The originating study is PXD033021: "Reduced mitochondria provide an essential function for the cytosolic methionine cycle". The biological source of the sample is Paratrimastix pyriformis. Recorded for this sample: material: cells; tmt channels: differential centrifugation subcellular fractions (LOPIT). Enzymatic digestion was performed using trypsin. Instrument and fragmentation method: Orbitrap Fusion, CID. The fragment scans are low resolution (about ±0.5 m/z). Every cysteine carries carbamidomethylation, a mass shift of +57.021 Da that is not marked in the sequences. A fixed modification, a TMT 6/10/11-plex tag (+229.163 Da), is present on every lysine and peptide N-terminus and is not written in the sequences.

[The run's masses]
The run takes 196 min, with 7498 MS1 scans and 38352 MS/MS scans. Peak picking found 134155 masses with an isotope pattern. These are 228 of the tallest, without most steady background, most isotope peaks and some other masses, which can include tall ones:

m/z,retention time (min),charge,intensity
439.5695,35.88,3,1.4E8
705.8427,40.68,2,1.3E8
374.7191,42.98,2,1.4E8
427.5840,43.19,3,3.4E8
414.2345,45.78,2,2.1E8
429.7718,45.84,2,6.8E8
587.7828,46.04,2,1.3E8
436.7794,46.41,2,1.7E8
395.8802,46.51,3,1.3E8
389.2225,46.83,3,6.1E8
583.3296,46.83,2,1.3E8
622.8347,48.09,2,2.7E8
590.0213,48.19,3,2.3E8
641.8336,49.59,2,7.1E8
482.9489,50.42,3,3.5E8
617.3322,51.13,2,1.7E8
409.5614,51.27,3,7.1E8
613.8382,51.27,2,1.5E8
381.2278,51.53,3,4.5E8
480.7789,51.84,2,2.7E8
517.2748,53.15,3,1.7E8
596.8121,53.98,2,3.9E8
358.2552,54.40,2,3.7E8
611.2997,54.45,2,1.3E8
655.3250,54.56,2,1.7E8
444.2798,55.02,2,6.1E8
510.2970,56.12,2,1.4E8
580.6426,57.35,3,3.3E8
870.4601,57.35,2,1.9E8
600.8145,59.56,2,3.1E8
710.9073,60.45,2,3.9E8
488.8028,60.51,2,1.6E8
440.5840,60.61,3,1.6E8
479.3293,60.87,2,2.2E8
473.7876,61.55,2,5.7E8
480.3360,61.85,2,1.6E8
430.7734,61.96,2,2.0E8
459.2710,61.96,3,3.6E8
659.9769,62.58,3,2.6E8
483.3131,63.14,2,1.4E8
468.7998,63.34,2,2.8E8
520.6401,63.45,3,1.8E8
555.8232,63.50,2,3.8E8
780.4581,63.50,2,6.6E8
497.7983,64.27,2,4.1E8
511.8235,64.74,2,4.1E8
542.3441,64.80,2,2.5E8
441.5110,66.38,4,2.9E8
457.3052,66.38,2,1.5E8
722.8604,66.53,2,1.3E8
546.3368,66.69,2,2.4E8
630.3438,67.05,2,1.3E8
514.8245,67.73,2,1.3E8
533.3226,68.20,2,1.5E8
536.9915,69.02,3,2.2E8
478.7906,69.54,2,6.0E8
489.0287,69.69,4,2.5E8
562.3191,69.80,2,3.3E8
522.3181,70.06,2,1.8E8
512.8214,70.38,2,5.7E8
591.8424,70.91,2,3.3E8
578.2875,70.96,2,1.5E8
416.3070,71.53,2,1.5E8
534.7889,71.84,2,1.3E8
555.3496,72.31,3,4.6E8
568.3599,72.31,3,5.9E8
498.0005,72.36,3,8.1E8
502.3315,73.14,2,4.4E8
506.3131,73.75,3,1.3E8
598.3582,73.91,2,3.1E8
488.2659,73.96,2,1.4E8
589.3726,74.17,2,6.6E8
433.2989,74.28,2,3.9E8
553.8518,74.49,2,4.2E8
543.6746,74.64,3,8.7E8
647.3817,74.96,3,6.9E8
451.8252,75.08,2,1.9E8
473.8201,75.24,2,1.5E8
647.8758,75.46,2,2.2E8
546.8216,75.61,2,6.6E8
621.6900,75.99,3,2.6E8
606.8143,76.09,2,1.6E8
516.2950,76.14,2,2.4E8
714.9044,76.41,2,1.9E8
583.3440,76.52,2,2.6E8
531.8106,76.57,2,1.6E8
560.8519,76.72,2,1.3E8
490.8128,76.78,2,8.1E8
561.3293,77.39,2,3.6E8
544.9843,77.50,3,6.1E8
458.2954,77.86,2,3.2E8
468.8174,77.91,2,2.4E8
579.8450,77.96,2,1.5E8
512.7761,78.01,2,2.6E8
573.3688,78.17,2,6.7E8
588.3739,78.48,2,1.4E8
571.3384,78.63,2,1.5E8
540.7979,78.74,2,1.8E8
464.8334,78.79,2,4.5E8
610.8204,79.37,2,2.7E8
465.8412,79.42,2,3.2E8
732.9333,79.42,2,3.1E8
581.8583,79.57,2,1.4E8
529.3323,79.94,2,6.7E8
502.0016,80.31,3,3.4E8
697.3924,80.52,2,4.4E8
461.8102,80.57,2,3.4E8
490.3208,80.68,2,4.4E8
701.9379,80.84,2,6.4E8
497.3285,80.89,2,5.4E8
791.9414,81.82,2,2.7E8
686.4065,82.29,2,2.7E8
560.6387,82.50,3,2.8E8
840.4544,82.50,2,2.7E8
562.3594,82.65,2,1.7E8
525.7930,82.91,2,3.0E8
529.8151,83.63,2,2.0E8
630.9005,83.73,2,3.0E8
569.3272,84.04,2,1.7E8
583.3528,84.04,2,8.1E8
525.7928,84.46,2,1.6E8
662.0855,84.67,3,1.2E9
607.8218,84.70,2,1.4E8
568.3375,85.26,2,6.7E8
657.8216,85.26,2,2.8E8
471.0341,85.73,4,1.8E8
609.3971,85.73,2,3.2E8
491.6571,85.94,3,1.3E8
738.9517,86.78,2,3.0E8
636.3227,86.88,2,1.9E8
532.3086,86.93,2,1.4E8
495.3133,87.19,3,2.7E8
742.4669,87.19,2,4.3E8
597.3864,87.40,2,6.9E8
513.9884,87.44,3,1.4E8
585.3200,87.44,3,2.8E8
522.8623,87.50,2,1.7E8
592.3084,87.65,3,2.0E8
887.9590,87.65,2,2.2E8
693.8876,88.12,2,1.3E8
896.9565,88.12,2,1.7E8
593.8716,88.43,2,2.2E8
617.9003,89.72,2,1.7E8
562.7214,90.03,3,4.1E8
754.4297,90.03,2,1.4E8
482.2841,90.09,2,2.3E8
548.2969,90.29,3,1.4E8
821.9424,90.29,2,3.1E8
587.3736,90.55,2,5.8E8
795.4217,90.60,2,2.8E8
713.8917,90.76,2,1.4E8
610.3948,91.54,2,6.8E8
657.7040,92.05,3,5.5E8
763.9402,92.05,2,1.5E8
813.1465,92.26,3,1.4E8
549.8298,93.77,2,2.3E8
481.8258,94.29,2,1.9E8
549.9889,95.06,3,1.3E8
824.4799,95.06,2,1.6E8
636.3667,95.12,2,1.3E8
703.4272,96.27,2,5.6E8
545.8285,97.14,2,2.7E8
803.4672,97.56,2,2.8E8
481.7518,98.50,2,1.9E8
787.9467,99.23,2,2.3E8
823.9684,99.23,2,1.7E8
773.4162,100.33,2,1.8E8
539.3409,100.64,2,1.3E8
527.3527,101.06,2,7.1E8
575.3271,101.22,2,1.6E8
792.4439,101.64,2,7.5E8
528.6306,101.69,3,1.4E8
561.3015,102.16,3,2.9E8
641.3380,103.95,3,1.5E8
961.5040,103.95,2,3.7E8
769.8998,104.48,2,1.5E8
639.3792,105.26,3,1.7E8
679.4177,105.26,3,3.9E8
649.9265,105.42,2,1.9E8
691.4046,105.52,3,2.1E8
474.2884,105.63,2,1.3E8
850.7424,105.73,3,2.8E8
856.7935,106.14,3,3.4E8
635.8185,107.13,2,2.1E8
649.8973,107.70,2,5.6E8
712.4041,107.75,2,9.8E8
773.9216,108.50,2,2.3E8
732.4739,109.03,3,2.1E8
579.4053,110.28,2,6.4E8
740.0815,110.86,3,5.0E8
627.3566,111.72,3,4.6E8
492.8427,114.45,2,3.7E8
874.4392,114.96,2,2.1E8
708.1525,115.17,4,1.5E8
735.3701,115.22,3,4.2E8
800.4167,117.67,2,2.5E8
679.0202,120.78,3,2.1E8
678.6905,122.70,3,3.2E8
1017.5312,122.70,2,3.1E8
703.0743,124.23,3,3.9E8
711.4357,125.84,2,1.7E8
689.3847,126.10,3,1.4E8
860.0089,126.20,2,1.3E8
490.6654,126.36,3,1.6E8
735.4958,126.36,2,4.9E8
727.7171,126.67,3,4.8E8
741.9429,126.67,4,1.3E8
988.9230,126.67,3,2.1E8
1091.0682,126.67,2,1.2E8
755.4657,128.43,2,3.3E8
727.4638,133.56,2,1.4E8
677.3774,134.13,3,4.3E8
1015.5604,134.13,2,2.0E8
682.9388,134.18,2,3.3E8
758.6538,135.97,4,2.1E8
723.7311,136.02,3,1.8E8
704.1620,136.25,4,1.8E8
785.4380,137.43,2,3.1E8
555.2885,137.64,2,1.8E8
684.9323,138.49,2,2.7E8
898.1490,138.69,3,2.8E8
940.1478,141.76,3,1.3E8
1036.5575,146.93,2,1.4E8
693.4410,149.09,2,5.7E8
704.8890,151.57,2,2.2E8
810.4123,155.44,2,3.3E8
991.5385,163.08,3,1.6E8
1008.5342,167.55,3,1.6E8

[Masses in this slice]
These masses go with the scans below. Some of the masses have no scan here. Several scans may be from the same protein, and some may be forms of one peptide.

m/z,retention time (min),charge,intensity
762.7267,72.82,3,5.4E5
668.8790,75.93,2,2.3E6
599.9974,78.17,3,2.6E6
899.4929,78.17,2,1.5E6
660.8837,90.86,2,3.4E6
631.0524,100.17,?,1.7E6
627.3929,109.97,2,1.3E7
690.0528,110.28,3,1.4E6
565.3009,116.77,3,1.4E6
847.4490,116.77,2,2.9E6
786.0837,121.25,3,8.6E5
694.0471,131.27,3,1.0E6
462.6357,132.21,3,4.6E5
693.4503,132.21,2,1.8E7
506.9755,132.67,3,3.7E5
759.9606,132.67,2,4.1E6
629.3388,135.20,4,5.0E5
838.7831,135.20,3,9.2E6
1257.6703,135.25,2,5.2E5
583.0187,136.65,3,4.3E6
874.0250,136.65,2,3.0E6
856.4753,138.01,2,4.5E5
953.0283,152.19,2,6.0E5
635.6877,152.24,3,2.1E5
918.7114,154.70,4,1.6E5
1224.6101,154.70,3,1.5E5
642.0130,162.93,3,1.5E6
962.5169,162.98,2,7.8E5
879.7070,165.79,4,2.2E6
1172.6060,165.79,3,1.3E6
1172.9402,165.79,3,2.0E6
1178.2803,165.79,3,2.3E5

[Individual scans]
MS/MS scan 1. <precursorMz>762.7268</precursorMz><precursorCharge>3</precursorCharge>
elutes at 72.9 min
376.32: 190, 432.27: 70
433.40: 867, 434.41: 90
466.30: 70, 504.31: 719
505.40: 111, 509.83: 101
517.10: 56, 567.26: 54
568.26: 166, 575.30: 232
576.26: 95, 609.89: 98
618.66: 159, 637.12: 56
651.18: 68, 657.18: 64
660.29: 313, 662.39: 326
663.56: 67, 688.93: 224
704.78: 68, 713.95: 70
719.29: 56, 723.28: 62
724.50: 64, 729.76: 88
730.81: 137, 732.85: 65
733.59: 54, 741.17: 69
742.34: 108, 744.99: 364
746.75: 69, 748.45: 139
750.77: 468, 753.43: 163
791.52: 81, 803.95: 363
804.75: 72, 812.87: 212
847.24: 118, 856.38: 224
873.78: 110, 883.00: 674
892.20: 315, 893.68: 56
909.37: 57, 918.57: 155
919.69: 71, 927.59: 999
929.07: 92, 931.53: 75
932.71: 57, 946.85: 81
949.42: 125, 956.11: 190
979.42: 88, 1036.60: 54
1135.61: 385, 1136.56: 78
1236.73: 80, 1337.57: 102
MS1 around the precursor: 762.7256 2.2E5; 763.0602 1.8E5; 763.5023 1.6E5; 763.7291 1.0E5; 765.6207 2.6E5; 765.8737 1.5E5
Ions assigned: {"y1 +K": 376.32, "y2 +G": 433.40, "y3 +A": 504.31, "y4 +A": 575.30, "y5 +S": 662.39, "y6 +E": 791.52, "y8 +GT": 949.42, "y14²⁺": 733.59, "b9": 979.42, "b10 +G": 1036.60, "b11 +V": 1135.61, "b11²⁺": 568.26, "b12 +T": 1236.73, "b12²⁺": 618.66, "b13 +T": 1337.57, "b15²⁺ +GT": 748.45, "b16²⁺ +E": 812.87, "b17²⁺ +S": 856.38, "b19²⁺ +AA": 927.59, "b20²⁺ +G": 956.11, "y8-H2O": 931.53, "y10-H2O²⁺": 567.26, "y14-H2O²⁺": 724.50, "b10-H2O²⁺": 509.83, "b12-H2O²⁺": 609.89, "b13-H2O²⁺": 660.29, "b16-H2O²⁺": 803.95, "b18-H2O²⁺": 883.00, "b19-H2O²⁺": 918.57, "b20-H2O²⁺": 946.85, "b14-H2O²⁺ or y13-H2O²⁺": 688.93, "y2 13C": 434.41, "y3 13C": 505.40, "y5 13C": 663.56, "y8-H2O 13C": 932.71, "b11 13C": 1136.56}
First choice: SGATSGMASGVTTGTESAAGK (confidence 99%)
From: Splicing factor 3B subunit 2 (PAPYR_4413, A0ABQ8UMZ3)

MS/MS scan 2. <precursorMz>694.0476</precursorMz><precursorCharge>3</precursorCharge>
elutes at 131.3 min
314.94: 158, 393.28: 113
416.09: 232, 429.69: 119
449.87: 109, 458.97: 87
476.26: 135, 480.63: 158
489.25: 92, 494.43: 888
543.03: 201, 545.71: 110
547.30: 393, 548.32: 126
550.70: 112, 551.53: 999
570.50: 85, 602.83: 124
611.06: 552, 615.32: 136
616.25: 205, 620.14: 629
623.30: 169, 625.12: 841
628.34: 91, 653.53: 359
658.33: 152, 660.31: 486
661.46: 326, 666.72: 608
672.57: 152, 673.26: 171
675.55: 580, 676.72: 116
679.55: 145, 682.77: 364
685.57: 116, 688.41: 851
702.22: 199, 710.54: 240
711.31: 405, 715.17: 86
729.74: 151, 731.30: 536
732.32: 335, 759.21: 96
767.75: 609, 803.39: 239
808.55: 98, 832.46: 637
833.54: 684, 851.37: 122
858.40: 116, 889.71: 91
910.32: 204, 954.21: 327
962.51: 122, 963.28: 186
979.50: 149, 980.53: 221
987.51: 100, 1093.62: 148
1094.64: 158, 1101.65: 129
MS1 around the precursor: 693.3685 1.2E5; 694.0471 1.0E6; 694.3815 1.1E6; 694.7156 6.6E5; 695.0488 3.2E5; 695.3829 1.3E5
Ions assigned: {"y3 +LQR": 416.09, "y5 +LM": 660.31, "y6 +A": 731.30, "y7 +T": 832.46, "y8 +F": 979.50, "y9 +N": 1093.62, "b3 +RIE": 628.34, "b3²⁺": 314.94, "b5 +VM": 858.40, "b5²⁺": 429.69, "b6 +E": 987.51, "b6²⁺": 494.43, "b7 +N": 1101.65, "b7²⁺": 551.53, "b8²⁺ +F": 625.12, "b9²⁺ +T": 675.55, "b10²⁺ +A": 711.31, "b11²⁺ +L": 767.75, "b13²⁺ +ML": 889.71, "y4 or y9²⁺": 547.30, "p-H2O³⁺": 688.41}
First choice: RIEVMENFTALMLQR (confidence 99%)
From: Succinate-semialdehyde dehydrogenase, mitochondrial (PAPYR_4398, A0ABQ8UMG2)

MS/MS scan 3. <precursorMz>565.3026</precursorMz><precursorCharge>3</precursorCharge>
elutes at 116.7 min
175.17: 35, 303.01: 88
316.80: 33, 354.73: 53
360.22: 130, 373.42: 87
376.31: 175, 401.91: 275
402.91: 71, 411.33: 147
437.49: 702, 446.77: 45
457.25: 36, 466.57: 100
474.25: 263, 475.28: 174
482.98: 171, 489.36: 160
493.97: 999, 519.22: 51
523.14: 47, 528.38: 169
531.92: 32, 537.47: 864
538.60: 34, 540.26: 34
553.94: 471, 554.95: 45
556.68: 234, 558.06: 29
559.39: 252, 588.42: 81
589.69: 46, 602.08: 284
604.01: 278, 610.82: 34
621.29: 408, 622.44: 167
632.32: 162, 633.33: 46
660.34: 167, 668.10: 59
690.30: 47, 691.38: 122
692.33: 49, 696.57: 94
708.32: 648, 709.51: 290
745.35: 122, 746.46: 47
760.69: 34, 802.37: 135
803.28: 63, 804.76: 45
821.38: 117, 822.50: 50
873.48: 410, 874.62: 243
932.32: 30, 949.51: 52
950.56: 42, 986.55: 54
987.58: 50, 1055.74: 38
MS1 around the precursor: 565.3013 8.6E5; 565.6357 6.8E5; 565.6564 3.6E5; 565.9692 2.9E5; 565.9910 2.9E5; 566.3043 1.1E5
Ions assigned: {"y1 +R": 175.17, "y3 +GQ": 360.22, "y4 +N": 474.25, "y5 +F": 621.29, "y6 +S": 708.32, "y6²⁺": 354.73, "y7 +L": 821.38, "y7²⁺": 411.33, "y8²⁺ +A": 446.77, "y9 +G": 949.51, "y10²⁺ +L": 531.92, "y11²⁺ +I": 588.42, "b2 +EC": 519.22, "b3 +I": 632.32, "b4 +L": 745.35, "b4²⁺": 373.42, "b5 +G": 802.37, "b6 +A": 873.48, "b6²⁺": 437.49, "b7 +L": 986.55, "b7²⁺": 493.97, "b8²⁺ +S": 537.47, "b9²⁺ +F": 610.82, "b11²⁺ +NG": 696.57, "y4-NH3": 457.25, "y6-H2O": 690.30, "b8-H2O²⁺": 528.38, "b9-H2O²⁺": 602.08, "p-H2O³⁺": 559.39, "y5 13C": 622.44, "b3 13C": 633.33, "y6 13C": 709.51, "b4 13C": 746.46, "b5 13C": 803.28, "y7 13C": 822.50, "b6 13C": 874.62}
First choice: ECILGALSFNGQR (confidence 99%)
From: Succinate-semialdehyde dehydrogenase, mitochondrial (PAPYR_4398, A0ABQ8UMG2)

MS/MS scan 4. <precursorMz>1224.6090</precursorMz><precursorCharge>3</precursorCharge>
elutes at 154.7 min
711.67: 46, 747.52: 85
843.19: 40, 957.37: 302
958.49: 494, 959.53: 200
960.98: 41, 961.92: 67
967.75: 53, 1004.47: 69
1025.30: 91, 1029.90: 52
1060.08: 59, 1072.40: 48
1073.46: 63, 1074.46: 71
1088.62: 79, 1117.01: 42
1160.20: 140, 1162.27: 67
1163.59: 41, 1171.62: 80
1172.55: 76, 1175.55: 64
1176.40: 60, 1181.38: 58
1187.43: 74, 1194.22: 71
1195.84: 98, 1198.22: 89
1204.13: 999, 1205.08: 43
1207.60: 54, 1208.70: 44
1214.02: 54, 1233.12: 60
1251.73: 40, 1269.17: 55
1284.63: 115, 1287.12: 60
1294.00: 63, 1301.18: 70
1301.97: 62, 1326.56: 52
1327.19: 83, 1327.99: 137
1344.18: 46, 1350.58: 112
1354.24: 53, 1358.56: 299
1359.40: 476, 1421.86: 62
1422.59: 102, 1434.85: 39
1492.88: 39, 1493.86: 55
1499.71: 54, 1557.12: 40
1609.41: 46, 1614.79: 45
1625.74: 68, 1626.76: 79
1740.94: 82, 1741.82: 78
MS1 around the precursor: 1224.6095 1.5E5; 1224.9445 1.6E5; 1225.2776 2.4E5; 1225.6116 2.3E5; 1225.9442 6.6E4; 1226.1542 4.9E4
Ions assigned: {"y8": 957.37, "y9 +D": 1072.40, "y10 +V": 1171.62, "y11 +L": 1284.63, "y12 +H": 1421.86, "y13 +A": 1492.88, "b10": 1350.58, "b13 +FGA": 1625.74, "b23²⁺": 1358.56, "b17-H2O²⁺": 1025.30, "b5 or y6": 747.52, "y17-NH3²⁺ or y17-H2O²⁺": 958.49, "b13 13C": 1626.76}
First choice: ESPFGQQM[+15.9949]SIFGANPTEIAHLVDPLANQVCR (confidence 90%)
From: Succinate-semialdehyde dehydrogenase, mitochondrial (PAPYR_4398, A0ABQ8UMG2)

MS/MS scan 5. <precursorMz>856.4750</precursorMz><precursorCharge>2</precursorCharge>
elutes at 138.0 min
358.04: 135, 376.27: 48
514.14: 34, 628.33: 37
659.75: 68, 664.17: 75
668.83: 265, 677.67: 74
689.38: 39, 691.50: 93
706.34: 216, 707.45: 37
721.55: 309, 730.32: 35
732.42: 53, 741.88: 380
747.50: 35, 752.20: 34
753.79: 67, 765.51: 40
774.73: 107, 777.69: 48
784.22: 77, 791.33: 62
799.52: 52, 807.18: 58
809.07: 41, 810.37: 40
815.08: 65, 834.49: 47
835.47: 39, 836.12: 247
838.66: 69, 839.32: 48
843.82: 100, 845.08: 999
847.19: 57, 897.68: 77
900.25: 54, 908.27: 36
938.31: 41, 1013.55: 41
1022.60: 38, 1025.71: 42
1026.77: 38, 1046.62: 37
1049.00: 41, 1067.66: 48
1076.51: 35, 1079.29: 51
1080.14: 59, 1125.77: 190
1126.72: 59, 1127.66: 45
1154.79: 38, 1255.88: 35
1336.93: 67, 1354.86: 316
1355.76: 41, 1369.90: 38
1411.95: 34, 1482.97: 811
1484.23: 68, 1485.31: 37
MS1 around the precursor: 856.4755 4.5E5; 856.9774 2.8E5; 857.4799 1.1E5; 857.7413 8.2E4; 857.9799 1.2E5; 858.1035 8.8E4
Ions assigned: {"y4": 358.04, "b7": 897.68, "b9 +EQ": 1154.79, "b10 +T": 1255.88, "b11 +V": 1354.86, "b12 +G": 1411.95, "b13 +A": 1482.97, "b11 13C": 1355.76}
First choice: GLAALELEQTVGAPN (confidence 99%)
From: CEP76/DRC7 peptidase-like domain-containing protein (PAPYR_9500, A0ABQ8UD07)

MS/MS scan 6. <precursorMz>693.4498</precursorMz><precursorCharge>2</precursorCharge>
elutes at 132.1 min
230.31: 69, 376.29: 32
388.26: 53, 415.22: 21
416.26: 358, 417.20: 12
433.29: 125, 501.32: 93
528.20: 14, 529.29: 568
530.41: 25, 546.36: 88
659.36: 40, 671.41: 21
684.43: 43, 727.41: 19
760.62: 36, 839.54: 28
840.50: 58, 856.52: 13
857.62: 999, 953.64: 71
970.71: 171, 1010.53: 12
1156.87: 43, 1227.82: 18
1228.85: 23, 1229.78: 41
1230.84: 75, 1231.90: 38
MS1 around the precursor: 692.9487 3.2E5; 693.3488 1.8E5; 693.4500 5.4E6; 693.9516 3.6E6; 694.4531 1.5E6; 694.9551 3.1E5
Ions assigned: {"y1 +K": 376.29, "y2 +G": 433.29, "y3 +I": 546.36, "y4 +L": 659.36, "y5 +T": 760.62, "y6 +P": 857.62, "y7 +I": 970.71, "b1 +W": 416.26, "b2 +I": 529.29, "b4 +PT": 727.41, "b7 +LIG": 1010.53, "y2-H2O": 415.22, "y6-H2O": 839.54, "a1": 388.26, "a2": 501.32, "p-H2O²⁺": 684.43, "b1 13C": 417.20, "b2 13C": 530.41}
First choice: WIPTLIGK (confidence 99%)
From: Succinate-semialdehyde dehydrogenase, mitochondrial (PAPYR_4398, A0ABQ8UMG2)

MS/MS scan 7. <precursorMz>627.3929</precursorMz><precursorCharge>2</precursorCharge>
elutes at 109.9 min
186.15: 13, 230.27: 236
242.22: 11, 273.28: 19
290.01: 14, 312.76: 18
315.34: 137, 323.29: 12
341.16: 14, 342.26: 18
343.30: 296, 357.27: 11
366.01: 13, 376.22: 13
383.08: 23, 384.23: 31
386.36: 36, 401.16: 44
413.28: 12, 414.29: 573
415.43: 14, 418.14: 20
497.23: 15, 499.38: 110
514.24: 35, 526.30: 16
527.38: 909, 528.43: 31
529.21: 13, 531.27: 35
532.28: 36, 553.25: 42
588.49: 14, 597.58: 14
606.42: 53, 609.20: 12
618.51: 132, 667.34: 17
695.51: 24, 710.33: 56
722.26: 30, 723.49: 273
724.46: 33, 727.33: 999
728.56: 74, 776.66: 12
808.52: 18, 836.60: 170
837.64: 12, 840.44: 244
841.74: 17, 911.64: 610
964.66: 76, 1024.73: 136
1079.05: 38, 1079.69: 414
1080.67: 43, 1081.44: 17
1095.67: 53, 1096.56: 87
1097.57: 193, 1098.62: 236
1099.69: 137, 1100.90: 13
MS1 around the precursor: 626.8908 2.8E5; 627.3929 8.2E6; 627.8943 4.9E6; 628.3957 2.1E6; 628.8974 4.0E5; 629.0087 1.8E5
Ions assigned: {"y3 +QDR": 418.14, "y4 +I": 531.27, "y6 +PV": 727.33, "y7 +I": 840.44, "y8 +A": 911.64, "b1 +L": 343.30, "b2 +A": 414.29, "b3 +I": 527.38, "b5 +PV": 723.49, "b6 +I": 836.60, "b7 +Q": 964.66, "b8 +D": 1079.69, "y3-NH3": 401.16, "y4-NH3": 514.24, "y6-NH3": 710.33, "b4-H2O": 606.42, "a1": 315.34, "a2": 386.36, "a3": 499.38, "a5": 695.51, "p-H2O²⁺": 618.51, "b2 13C": 415.43, "b3 13C": 528.43, "b5 13C": 724.46, "b6 13C": 837.64, "b8 13C": 1080.67}
First choice: LAIPVIQDR (confidence 99%)
From: Succinate-semialdehyde dehydrogenase, mitochondrial (PAPYR_4398, A0ABQ8UMG2)

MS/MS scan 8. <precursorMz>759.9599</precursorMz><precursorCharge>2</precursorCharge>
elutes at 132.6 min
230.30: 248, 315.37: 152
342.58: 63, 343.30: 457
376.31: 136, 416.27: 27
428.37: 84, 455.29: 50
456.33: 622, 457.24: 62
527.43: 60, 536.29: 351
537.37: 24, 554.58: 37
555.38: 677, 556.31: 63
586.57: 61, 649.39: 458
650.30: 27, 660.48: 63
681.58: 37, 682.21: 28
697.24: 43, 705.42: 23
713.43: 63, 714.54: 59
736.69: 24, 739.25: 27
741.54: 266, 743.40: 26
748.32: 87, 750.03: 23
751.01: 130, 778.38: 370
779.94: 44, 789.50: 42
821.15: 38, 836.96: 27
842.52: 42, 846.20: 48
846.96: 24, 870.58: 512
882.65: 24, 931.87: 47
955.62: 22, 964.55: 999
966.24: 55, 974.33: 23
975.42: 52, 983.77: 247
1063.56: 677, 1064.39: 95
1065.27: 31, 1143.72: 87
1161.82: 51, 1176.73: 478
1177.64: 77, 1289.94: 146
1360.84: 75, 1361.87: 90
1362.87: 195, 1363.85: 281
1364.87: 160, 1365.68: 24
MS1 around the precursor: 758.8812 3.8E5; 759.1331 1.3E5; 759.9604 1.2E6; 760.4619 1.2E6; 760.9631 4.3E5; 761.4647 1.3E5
Ions assigned: {"y1 +K": 376.31, "y2 +C": 536.29, "y3 +I": 649.39, "y4 +E": 778.38, "y5 +W": 964.55, "y6 +V": 1063.56, "y7 +I": 1176.73, "b1 +L": 343.30, "b2 +I": 456.33, "b3 +V": 555.38, "b4 +W": 741.54, "b5 +E": 870.58, "b6 +I": 983.77, "b7 +C": 1143.72, "a1": 315.37, "a2": 428.37, "a3": 527.43, "a5": 842.52, "a6": 955.62, "p-H2O²⁺": 751.01, "b2 13C": 457.24, "b3 13C": 556.31, "y3 13C": 650.30, "y6 13C": 1064.39, "y7 13C": 1177.64}
First choice: LIVWEICK (confidence 99%)
From: Succinate-semialdehyde dehydrogenase, mitochondrial (PAPYR_4398, A0ABQ8UMG2)

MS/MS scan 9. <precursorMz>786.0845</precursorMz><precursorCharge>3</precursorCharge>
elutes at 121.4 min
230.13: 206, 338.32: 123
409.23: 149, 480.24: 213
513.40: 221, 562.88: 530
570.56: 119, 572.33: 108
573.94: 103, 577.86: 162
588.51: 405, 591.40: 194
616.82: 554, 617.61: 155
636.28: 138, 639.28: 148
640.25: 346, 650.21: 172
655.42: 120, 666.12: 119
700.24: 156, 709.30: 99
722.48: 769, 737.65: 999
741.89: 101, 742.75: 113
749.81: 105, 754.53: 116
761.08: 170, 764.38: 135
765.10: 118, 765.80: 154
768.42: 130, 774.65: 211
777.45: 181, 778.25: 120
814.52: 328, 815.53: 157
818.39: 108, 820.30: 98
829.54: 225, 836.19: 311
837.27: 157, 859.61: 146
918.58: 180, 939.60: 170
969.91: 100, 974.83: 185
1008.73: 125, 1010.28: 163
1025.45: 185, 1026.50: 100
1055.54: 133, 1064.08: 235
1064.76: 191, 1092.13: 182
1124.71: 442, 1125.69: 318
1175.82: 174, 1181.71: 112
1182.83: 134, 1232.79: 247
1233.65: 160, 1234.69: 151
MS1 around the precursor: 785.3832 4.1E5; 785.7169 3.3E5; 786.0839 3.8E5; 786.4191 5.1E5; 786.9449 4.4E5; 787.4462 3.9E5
Ions assigned: {"y2 +YR": 338.32, "y3 +A": 409.23, "y4 +A": 480.24, "y8": 836.19, "y11 +PLE": 1175.82, "y11²⁺": 588.51, "y12 +G": 1232.79, "y12²⁺": 616.82, "y16²⁺": 829.54, "b3 +QVL": 570.56, "b5 +ED": 814.52, "b7 +PN": 1025.45, "b8 +V": 1124.71, "b8²⁺": 562.88, "b9 +G": 1181.71, "b10²⁺ +P": 640.25, "b12²⁺ +LE": 761.08, "b17²⁺": 974.83, "b18²⁺ +A": 1010.28, "y8-H2O": 818.39, "b5 13C": 815.53, "y8 13C": 837.27, "b7 13C": 1026.50, "b8 13C": 1125.69, "y12 13C": 1233.65}
First choice: QVLEDPNVGPLEGEGLAAYR (confidence 99%)
From: Divalent Anion:Na+ Symporter (PAPYR_10661, A0ABQ8UB76)

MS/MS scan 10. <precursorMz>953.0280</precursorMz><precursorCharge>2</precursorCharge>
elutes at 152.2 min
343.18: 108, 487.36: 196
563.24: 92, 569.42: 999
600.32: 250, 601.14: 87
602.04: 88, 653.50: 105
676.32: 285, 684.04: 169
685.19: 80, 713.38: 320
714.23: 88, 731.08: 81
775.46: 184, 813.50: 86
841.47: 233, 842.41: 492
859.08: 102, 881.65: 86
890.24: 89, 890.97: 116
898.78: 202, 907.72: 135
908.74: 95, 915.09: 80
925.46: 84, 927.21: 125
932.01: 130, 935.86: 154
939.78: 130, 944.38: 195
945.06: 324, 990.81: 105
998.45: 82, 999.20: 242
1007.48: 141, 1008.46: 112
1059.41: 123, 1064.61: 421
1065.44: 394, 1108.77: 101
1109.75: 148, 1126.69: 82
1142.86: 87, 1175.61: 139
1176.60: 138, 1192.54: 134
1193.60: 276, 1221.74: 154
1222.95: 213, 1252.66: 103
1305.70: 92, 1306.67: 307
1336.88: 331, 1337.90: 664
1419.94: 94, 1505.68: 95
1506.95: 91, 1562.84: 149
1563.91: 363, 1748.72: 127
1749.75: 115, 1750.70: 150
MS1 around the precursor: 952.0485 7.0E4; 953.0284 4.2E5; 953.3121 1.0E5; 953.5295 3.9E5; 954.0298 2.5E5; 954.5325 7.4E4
Ions assigned: {"y4": 569.42, "y8": 1007.48, "y9 +G": 1064.61, "y10 +Q": 1192.54, "y11 +L": 1305.70, "y11²⁺": 653.50, "y13 +SL": 1505.68, "y14 +G": 1562.84, "b1 +L": 343.18, "b3 +GS": 487.36, "b4 +L": 600.32, "b5 +L": 713.38, "b6 +Q": 841.47, "b7 +G": 898.78, "b9 +PI": 1108.77, "b10 +L": 1221.74, "b11 +D": 1336.88, "y10-NH3": 1175.61, "b7-NH3": 881.65, "a6": 813.50, "p-H2O²⁺": 944.38, "b4 13C": 601.14, "b5 13C": 714.23, "y8 13C": 1008.46}
First choice: LGSLLQGPILDCFSR (confidence 99%)
From: Succinate-semialdehyde dehydrogenase, mitochondrial (PAPYR_4398, A0ABQ8UMG2)

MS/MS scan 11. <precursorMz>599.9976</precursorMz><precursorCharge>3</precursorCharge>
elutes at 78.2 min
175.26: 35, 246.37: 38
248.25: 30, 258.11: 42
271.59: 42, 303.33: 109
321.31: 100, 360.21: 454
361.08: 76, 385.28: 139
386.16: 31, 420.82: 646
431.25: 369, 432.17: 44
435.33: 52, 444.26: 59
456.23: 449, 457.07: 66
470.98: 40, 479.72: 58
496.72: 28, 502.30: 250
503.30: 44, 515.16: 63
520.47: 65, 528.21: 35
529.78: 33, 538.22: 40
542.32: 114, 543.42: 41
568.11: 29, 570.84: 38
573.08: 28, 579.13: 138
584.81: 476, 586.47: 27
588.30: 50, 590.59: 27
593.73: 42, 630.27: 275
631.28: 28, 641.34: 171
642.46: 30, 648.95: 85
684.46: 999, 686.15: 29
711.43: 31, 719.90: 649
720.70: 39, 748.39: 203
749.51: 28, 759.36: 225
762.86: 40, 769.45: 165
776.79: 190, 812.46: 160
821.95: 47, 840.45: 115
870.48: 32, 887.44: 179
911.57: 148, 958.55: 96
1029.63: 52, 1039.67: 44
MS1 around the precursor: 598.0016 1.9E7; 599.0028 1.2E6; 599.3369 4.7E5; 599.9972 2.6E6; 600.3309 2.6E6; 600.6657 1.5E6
Ions assigned: {"y1 +R": 175.26, "y3 +GA": 303.33, "y4 +G": 360.21, "y5 +A": 431.25, "y6 +A": 502.30, "y7 +Q": 630.27, "y8 +E": 759.36, "y9 +Q": 887.44, "y9²⁺": 444.26, "y10 +A": 958.55, "y10²⁺": 479.72, "y11 +A": 1029.63, "y11²⁺": 515.16, "y12²⁺ +Q": 579.13, "b3 +QAL": 542.32, "b4 +V": 641.34, "b4²⁺": 321.31, "b5 +Q": 769.45, "b5²⁺": 385.28, "b6 +A": 840.45, "b6²⁺": 420.82, "b7 +A": 911.57, "b7²⁺": 456.23, "b8 +Q": 1039.67, "b8²⁺": 520.47, "b9²⁺ +E": 584.81, "b10²⁺ +Q": 648.95, "b11²⁺ +A": 684.46, "b12²⁺ +A": 719.90, "b13²⁺ +G": 748.39, "b14²⁺ +G": 776.79, "b15²⁺ +A": 812.46, "y4 13C": 361.08, "y5 13C": 432.17, "y6 13C": 503.30, "b3 13C": 543.42, "y7 13C": 631.28, "b4 13C": 642.46}
First choice: QALVQAAQEQAAGGAR (confidence 99%)
From: Splicing factor 3B subunit 2 (PAPYR_4413, A0ABQ8UMZ3)

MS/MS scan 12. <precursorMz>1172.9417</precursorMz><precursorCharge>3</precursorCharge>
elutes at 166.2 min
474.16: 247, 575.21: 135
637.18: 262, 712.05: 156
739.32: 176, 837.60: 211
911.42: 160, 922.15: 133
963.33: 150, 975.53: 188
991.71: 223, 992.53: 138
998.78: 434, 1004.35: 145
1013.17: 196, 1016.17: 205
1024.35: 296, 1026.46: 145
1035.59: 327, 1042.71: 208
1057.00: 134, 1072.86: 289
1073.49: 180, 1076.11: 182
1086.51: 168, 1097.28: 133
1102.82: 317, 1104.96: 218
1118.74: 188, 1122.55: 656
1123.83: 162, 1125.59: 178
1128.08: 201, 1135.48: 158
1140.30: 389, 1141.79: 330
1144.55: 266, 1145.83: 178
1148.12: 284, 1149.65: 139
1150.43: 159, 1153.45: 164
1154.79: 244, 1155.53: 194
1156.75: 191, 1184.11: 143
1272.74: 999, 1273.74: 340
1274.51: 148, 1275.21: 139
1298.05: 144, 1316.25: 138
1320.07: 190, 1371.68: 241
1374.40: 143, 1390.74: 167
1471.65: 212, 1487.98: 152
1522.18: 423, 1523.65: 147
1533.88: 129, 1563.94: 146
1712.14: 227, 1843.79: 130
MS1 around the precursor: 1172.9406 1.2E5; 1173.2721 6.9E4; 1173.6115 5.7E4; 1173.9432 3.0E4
Ions assigned: {"y4": 474.16, "y5 +T": 575.21, "y9": 991.71, "y12 +PAI": 1272.74, "y12²⁺": 637.18, "y13 +V": 1371.68, "y22²⁺": 1153.45, "b8": 1026.46, "b9 +Q": 1154.79, "b19²⁺": 1073.49, "b20²⁺ +V": 1122.55, "b24²⁺": 1320.07, "b27²⁺ +FGV": 1471.65, "b28²⁺ +T": 1522.18, "b17-H2O²⁺": 963.33, "b18-H2O²⁺": 998.78, "y9 13C": 992.53, "y12 13C": 1273.74}
First choice: GAQILNAEQGGGQCVETAMVPAILFGVTPAMR selected as M+1 (confidence 85%)
From: Succinate-semialdehyde dehydrogenase, mitochondrial (PAPYR_4398, A0ABQ8UMG2)

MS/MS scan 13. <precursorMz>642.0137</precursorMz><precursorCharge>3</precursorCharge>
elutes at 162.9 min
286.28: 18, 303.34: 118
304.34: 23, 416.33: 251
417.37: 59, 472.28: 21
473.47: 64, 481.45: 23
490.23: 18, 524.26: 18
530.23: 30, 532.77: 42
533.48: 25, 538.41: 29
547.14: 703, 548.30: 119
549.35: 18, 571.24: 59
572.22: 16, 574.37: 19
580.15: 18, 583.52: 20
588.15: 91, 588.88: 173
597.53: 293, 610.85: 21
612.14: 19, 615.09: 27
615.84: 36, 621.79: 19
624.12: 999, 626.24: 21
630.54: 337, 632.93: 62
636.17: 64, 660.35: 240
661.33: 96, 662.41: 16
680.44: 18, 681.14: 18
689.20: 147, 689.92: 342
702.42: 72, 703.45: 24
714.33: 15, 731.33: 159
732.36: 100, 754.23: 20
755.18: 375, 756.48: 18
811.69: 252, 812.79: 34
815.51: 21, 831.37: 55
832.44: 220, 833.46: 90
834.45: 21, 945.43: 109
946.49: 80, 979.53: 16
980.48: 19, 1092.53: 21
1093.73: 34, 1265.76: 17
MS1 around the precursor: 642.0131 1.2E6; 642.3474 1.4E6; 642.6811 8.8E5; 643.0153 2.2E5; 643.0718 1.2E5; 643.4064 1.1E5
Relative to scan 2, this peptide measures about 156.10 Da lighter. The peaks in common include scan 2's y3, y5, y6, y7, y8 and y9. Shifted by that mass, divided by the ion's charge: scan 2's b3 to 472.28 (b2 here), b5 to 702.42 (b4 here), b6 to 831.37 (b5 here), b7 to 945.43 (b6 here), b9²⁺ to 597.53 (b8²⁺ here).
Ions assigned: {"y2 +QR": 303.34, "y3 +L": 416.33, "y5 +LM": 660.35, "y6 +A": 731.33, "y7 +T": 832.44, "y8 +F": 979.53, "y9 +N": 1093.73, "b2 +IE": 472.28, "b3 +V": 571.24, "b4 +M": 702.42, "b5 +E": 831.37, "b6 +N": 945.43, "b7 +F": 1092.53, "b8²⁺ +T": 597.53, "b9²⁺ +A": 632.93, "b10²⁺ +L": 689.20, "b11²⁺ +M": 755.18, "b12²⁺ +L": 811.69, "y4-NH3": 530.23, "y7-NH3": 815.51, "b8-H2O²⁺": 588.15, "b9-H2O²⁺": 624.12, "p-H2O³⁺": 636.17, "y3 13C": 417.37, "b3 13C": 572.22, "y5 13C": 661.33, "b4 13C": 703.45, "y7 13C": 833.46, "b6 13C": 946.49}
First choice: IEVMENFTALMLQR (confidence 99%)
From: Succinate-semialdehyde dehydrogenase, mitochondrial (PAPYR_4398, A0ABQ8UMG2)

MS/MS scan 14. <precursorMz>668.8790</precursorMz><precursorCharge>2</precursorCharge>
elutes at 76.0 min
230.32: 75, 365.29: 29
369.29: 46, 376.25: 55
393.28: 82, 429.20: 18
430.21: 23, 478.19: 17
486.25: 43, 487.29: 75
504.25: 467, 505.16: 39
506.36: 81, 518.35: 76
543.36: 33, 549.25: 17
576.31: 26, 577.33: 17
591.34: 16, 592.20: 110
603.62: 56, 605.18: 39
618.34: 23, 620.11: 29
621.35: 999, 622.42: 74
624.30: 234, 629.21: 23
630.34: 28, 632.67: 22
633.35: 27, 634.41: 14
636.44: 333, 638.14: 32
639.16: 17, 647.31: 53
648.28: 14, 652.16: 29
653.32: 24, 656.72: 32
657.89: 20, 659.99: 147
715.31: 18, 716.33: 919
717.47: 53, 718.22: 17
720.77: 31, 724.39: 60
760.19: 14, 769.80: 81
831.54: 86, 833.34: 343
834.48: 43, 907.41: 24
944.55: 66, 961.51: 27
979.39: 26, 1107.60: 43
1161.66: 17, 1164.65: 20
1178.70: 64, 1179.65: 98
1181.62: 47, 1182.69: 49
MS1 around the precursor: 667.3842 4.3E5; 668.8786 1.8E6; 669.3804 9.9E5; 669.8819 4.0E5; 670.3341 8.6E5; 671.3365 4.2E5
Ions assigned: {"y1 +K": 376.25, "y2 +Q": 504.25, "y4 +PD": 716.33, "y5 +D": 831.54, "b1 +Y": 393.28, "b2 +L": 506.36, "b3 +D": 621.35, "b5 +PD": 833.34, "b6 +Q": 961.51, "y2-H2O": 486.25, "y2-NH3": 487.29, "a1": 365.29, "p-H2O²⁺": 659.99, "y2 13C": 505.16, "b3 13C": 622.42, "y4 13C": 717.47, "b5 13C": 834.48}
First choice: YLDPDQK (confidence 99%)
From: Palmitoyltransferase (PAPYR_3061, A0ABQ8UTD1)

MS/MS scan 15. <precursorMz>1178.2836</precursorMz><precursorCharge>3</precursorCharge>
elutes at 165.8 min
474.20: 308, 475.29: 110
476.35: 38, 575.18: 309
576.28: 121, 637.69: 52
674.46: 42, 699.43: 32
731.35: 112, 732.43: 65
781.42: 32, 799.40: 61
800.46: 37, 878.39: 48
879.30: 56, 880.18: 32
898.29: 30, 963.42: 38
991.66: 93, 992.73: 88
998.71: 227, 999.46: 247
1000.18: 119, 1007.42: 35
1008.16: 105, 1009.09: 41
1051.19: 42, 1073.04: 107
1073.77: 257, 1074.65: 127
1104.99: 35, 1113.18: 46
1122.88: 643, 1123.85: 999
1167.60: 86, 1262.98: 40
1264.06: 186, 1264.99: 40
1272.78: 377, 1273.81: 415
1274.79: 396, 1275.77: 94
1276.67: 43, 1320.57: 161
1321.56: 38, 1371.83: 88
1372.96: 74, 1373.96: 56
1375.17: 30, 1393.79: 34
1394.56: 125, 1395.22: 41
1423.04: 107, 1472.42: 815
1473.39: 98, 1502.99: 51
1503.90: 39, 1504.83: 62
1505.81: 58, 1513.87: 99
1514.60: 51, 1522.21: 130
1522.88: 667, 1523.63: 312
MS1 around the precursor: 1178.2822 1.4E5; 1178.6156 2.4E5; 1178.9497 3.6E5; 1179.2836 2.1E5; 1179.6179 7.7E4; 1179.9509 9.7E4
Ions assigned: {"y4": 474.20, "y5 +T": 575.18, "y6 +V": 674.46, "y7 +G": 731.35, "y8 +F": 878.39, "y9 +L": 991.66, "y12 +PAI": 1272.78, "y13 +V": 1371.83, "y29²⁺": 1523.63, "b18²⁺": 1007.42, "y4 13C": 475.29, "y5 13C": 576.28, "y7 13C": 732.43, "y13 13C": 1372.96}
First choice: GAQILNAEQGGGQCVETAM[+15.9949]VPAILFGVTPAMR selected as M+1 (confidence 70%); else GAQILN[+0.9840]AEQGGGQCVETAM[+15.9949]VPAILFGVTPAMR (confidence 5%)
Deamidation and a 13C precursor both add about 1 Da.
From: Succinate-semialdehyde dehydrogenase, mitochondrial (PAPYR_4398, A0ABQ8UMG2), if the peptide is right

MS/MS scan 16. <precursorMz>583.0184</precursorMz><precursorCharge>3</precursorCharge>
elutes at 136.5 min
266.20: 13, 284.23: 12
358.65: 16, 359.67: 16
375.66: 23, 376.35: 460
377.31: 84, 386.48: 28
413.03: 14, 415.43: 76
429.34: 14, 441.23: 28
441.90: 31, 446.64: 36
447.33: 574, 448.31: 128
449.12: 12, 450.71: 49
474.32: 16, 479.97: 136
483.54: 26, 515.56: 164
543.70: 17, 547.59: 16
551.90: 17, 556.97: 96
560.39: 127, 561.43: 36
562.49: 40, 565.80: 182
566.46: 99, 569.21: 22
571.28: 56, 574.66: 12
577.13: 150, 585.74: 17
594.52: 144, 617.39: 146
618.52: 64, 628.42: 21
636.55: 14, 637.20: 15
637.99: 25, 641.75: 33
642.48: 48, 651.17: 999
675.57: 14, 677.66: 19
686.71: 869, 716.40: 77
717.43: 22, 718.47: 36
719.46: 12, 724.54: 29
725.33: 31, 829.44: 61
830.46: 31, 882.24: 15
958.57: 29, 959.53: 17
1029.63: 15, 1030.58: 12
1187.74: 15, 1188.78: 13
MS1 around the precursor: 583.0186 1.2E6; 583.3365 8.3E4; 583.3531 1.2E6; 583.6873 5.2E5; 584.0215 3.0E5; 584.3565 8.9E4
Ions assigned: {"y1 +K": 376.35, "y2 +A": 447.33, "y3 +I": 560.39, "y4 +G": 617.39, "y5 +T": 718.47, "b3 +LPE": 569.21, "b4 +F": 716.40, "b5 +I": 829.44, "b6 +E": 958.57, "b6²⁺": 479.97, "b7²⁺ +A": 515.56, "b8²⁺ +T": 565.80, "b9²⁺ +G": 594.52, "b10²⁺ +I": 651.17, "b11²⁺ +A": 686.71, "y7-H2O²⁺": 450.71, "b8-H2O²⁺": 556.97, "p-H2O³⁺": 577.13, "y1 13C": 377.31, "y2 13C": 448.31, "y3 13C": 561.43, "y4 13C": 618.52, "b4 13C": 717.43, "y5 13C": 719.46, "b5 13C": 830.46, "b6 13C": 959.53}
First choice: LPEFIEATGIAK (confidence 99%)
From: Splicing factor 3B subunit 2 (PAPYR_4413, A0ABQ8UMZ3)

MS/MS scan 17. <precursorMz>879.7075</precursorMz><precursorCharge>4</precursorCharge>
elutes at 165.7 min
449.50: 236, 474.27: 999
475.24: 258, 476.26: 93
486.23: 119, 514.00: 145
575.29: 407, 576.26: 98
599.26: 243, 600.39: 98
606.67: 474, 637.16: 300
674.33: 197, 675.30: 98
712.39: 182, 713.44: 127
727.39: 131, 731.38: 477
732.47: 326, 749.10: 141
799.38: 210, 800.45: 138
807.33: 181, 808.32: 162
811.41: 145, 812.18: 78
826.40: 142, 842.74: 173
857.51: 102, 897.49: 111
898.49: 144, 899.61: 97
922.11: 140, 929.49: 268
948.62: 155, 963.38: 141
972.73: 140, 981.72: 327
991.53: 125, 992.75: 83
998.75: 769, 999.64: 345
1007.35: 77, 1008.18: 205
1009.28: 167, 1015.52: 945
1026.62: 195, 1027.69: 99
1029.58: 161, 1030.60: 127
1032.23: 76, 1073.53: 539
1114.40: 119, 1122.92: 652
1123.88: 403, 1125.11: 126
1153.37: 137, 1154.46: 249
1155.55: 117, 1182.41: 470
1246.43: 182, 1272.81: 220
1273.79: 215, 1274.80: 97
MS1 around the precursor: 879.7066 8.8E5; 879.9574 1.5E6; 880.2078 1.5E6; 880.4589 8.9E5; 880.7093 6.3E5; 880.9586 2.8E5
Ions assigned: {"y4": 474.27, "y5 +T": 575.29, "y6 +V": 674.33, "y7 +G": 731.38, "y9 +LF": 991.53, "y12 +PAI": 1272.81, "y19²⁺": 1032.23, "y22²⁺ +GGQ": 1153.37, "b3 +GAQ": 486.23, "b5 +IL": 712.39, "b6 +N": 826.40, "b7 +A": 897.49, "b8 +E": 1026.62, "b18²⁺": 1007.35, "b20²⁺ +MV": 1122.92, "b18-H2O²⁺": 998.75, "y4 13C": 475.24, "y5 13C": 576.26, "y6 13C": 675.30, "b8 13C": 1027.69, "y12 13C": 1273.79}
First choice: GAQILNAEQGGGQCVETAMVPAILFGVTPAMR (confidence 90%)
From: Succinate-semialdehyde dehydrogenase, mitochondrial (PAPYR_4398, A0ABQ8UMG2)

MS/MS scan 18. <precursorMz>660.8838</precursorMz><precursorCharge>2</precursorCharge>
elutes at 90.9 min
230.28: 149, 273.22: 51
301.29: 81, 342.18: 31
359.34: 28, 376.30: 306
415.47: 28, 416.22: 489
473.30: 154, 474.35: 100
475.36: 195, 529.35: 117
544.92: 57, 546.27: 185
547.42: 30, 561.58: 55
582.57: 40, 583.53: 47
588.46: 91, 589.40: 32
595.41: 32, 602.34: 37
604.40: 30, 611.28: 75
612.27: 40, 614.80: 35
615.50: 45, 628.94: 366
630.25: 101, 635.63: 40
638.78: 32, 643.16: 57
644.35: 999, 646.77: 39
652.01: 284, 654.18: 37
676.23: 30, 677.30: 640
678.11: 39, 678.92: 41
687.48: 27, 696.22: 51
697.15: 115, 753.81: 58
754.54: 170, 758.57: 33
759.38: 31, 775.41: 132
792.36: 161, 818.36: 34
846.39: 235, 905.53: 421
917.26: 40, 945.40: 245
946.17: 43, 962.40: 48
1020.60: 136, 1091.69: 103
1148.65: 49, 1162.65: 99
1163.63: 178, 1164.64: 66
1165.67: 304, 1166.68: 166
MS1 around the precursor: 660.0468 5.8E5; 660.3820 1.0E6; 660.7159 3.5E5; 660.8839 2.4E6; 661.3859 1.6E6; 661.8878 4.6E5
Ions assigned: {"y1 +K": 376.30, "y2 +V": 475.36, "y3 +A": 546.27, "y4 +M": 677.30, "y5 +D": 792.36, "y6 +L": 905.53, "y7 +D": 1020.60, "b1 +A": 301.29, "b2 +D": 416.22, "b3 +L": 529.35, "b4 +D": 644.35, "b5 +M": 775.41, "b6 +A": 846.39, "b7 +V": 945.40, "y1-NH3": 359.34, "a1": 273.22, "p-H2O²⁺": 652.01, "y3 13C": 547.42, "y4 13C": 678.11}
First choice: ADLDMAVK (confidence 99%)
From: Succinate-semialdehyde dehydrogenase, mitochondrial (PAPYR_4398, A0ABQ8UMG2)

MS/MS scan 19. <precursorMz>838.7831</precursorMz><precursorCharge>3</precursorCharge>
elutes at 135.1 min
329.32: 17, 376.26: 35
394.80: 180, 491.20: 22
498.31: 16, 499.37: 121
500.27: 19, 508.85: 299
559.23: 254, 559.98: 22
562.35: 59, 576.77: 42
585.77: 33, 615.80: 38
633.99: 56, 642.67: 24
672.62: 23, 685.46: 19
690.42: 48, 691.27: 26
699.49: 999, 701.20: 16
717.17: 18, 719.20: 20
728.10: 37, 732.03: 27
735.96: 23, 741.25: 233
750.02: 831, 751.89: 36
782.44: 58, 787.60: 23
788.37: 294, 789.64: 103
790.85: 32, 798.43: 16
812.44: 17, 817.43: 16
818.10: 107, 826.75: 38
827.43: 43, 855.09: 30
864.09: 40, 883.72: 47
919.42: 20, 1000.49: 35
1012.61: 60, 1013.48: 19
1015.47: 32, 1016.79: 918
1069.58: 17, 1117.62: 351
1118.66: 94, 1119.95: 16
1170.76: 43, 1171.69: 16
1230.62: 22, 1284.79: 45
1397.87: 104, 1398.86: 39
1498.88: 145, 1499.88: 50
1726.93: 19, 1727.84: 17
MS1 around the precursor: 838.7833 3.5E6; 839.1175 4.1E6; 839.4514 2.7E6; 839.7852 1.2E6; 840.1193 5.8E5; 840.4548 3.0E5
Ions assigned: {"y1 +K": 376.26, "y2 +D": 491.20, "y3 +A": 562.35, "y5 +PE": 788.37, "y5²⁺": 394.80, "y7 +PM": 1016.79, "y7²⁺": 508.85, "y8 +T": 1117.62, "y8²⁺": 559.23, "y9 +I": 1230.62, "y9²⁺": 615.80, "y12²⁺ +GTN": 751.89, "b1 +V": 329.32, "b3 +GL": 499.37, "b5 +PW": 782.44, "b6 +T": 883.72, "b9 +EGT": 1170.76, "b9²⁺": 585.77, "b10 +N": 1284.79, "b11 +I": 1397.87, "b11²⁺": 699.49, "b12 +T": 1498.88, "b12²⁺": 750.02, "b14 +PM": 1726.93, "b14²⁺": 864.09, "b9-H2O²⁺": 576.77, "b10-H2O²⁺": 633.99, "b11-H2O²⁺": 690.42, "b12-H2O²⁺": 741.25, "b13-H2O²⁺": 789.64, "b14-H2O²⁺": 855.09, "b3 13C": 500.27, "y8 13C": 1118.66, "b9 13C": 1171.69, "b11 13C": 1398.86, "b12 13C": 1499.88, "b14 13C": 1727.84}
First choice: VGLPWTEGTNITPMPEADK (confidence 99%)
From: Succinate-semialdehyde dehydrogenase, mitochondrial (PAPYR_4398, A0ABQ8UMG2)

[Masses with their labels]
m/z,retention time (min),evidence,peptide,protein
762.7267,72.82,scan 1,SGATSGMASGVTTGTESAAGK,Splicing factor 3B subunit 2 (A0ABQ8UMZ3)
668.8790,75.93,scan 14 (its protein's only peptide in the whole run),YLDPDQK,Palmitoyltransferase (A0ABQ8UTD1) (rests on one peptide)
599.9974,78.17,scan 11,QALVQAAQEQAAGGAR,Splicing factor 3B subunit 2 (A0ABQ8UMZ3)
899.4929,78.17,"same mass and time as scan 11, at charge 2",QALVQAAQEQAAGGAR,Splicing factor 3B subunit 2 (A0ABQ8UMZ3)
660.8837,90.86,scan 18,ADLDMAVK,"Succinate-semialdehyde dehydrogenase, mitochondrial (A0ABQ8UMG2)"
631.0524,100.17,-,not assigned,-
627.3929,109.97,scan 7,LAIPVIQDR,"Succinate-semialdehyde dehydrogenase, mitochondrial (A0ABQ8UMG2)"
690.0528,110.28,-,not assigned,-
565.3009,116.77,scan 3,ECILGALSFNGQR,"Succinate-semialdehyde dehydrogenase, mitochondrial (A0ABQ8UMG2)"
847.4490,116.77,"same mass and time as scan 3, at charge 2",ECILGALSFNGQR,"Succinate-semialdehyde dehydrogenase, mitochondrial (A0ABQ8UMG2)"
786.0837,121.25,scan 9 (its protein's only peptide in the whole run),QVLEDPNVGPLEGEGLAAYR,Divalent Anion:Na+ Symporter (A0ABQ8UB76) (rests on one peptide)
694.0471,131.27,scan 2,RIEVMENFTALMLQR,"Succinate-semialdehyde dehydrogenase, mitochondrial (A0ABQ8UMG2)"
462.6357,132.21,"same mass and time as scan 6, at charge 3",WIPTLIGK,"Succinate-semialdehyde dehydrogenase, mitochondrial (A0ABQ8UMG2)"
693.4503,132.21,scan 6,WIPTLIGK,"Succinate-semialdehyde dehydrogenase, mitochondrial (A0ABQ8UMG2)"
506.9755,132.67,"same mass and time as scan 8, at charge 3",LIVWEICK,"Succinate-semialdehyde dehydrogenase, mitochondrial (A0ABQ8UMG2)"
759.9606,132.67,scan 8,LIVWEICK,"Succinate-semialdehyde dehydrogenase, mitochondrial (A0ABQ8UMG2)"
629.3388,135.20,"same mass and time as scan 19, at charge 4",VGLPWTEGTNITPMPEADK,"Succinate-semialdehyde dehydrogenase, mitochondrial (A0ABQ8UMG2)"
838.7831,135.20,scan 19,VGLPWTEGTNITPMPEADK,"Succinate-semialdehyde dehydrogenase, mitochondrial (A0ABQ8UMG2)"
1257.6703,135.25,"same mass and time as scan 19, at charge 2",VGLPWTEGTNITPMPEADK,"Succinate-semialdehyde dehydrogenase, mitochondrial (A0ABQ8UMG2)"
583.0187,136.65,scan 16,LPEFIEATGIAK,Splicing factor 3B subunit 2 (A0ABQ8UMZ3)
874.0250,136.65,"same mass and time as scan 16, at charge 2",LPEFIEATGIAK,Splicing factor 3B subunit 2 (A0ABQ8UMZ3)
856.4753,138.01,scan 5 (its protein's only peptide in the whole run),GLAALELEQTVGAPN,CEP76/DRC7 peptidase-like domain-containing protein (A0ABQ8UD07) (rests on one peptide)
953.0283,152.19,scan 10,LGSLLQGPILDCFSR,"Succinate-semialdehyde dehydrogenase, mitochondrial (A0ABQ8UMG2)"
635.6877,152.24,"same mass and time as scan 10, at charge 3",LGSLLQGPILDCFSR,"Succinate-semialdehyde dehydrogenase, mitochondrial (A0ABQ8UMG2)"
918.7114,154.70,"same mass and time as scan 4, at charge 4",ESPFGQQM[+15.9949]SIFGANPTEIAHLVDPLANQVCR,"Succinate-semialdehyde dehydrogenase, mitochondrial (A0ABQ8UMG2)"
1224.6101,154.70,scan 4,ESPFGQQM[+15.9949]SIFGANPTEIAHLVDPLANQVCR,"Succinate-semialdehyde dehydrogenase, mitochondrial (A0ABQ8UMG2)"
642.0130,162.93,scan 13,IEVMENFTALMLQR,"Succinate-semialdehyde dehydrogenase, mitochondrial (A0ABQ8UMG2)"
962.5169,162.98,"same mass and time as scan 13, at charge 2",IEVMENFTALMLQR,"Succinate-semialdehyde dehydrogenase, mitochondrial (A0ABQ8UMG2)"
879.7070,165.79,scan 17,GAQILNAEQGGGQCVETAMVPAILFGVTPAMR,"Succinate-semialdehyde dehydrogenase, mitochondrial (A0ABQ8UMG2)"
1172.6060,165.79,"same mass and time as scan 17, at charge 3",GAQILNAEQGGGQCVETAMVPAILFGVTPAMR,"Succinate-semialdehyde dehydrogenase, mitochondrial (A0ABQ8UMG2)"
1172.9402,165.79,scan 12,GAQILNAEQGGGQCVETAMVPAILFGVTPAMR selected as M+1,"Succinate-semialdehyde dehydrogenase, mitochondrial (A0ABQ8UMG2)"
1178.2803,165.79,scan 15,GAQILNAEQGGGQCVETAM[+15.9949]VPAILFGVTPAMR selected as M+1 (uncertain),"Succinate-semialdehyde dehydrogenase, mitochondrial (A0ABQ8UMG2), if the peptide is right"

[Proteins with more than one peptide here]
- Scans 1, 11 and 16: 3 peptides of Splicing factor 3B subunit 2 (PAPYR_4413, A0ABQ8UMZ3). These scans cover residues 174-185, 561-576 and 626-646 of its 666 residues.
- Scans 2, 3, 4, 6, 7, 8, 10, 12, 13, 17, 18 and 19: 11 peptides of Succinate-semialdehyde dehydrogenase, mitochondrial (PAPYR_4398, A0ABQ8UMG2). These scans cover residues 39-47, 78-85, 120-134, 141-148, 233-247, 315-335, 365-383, 398-429 and 457-487 of its 559 residues. Scan 15 may belong here too.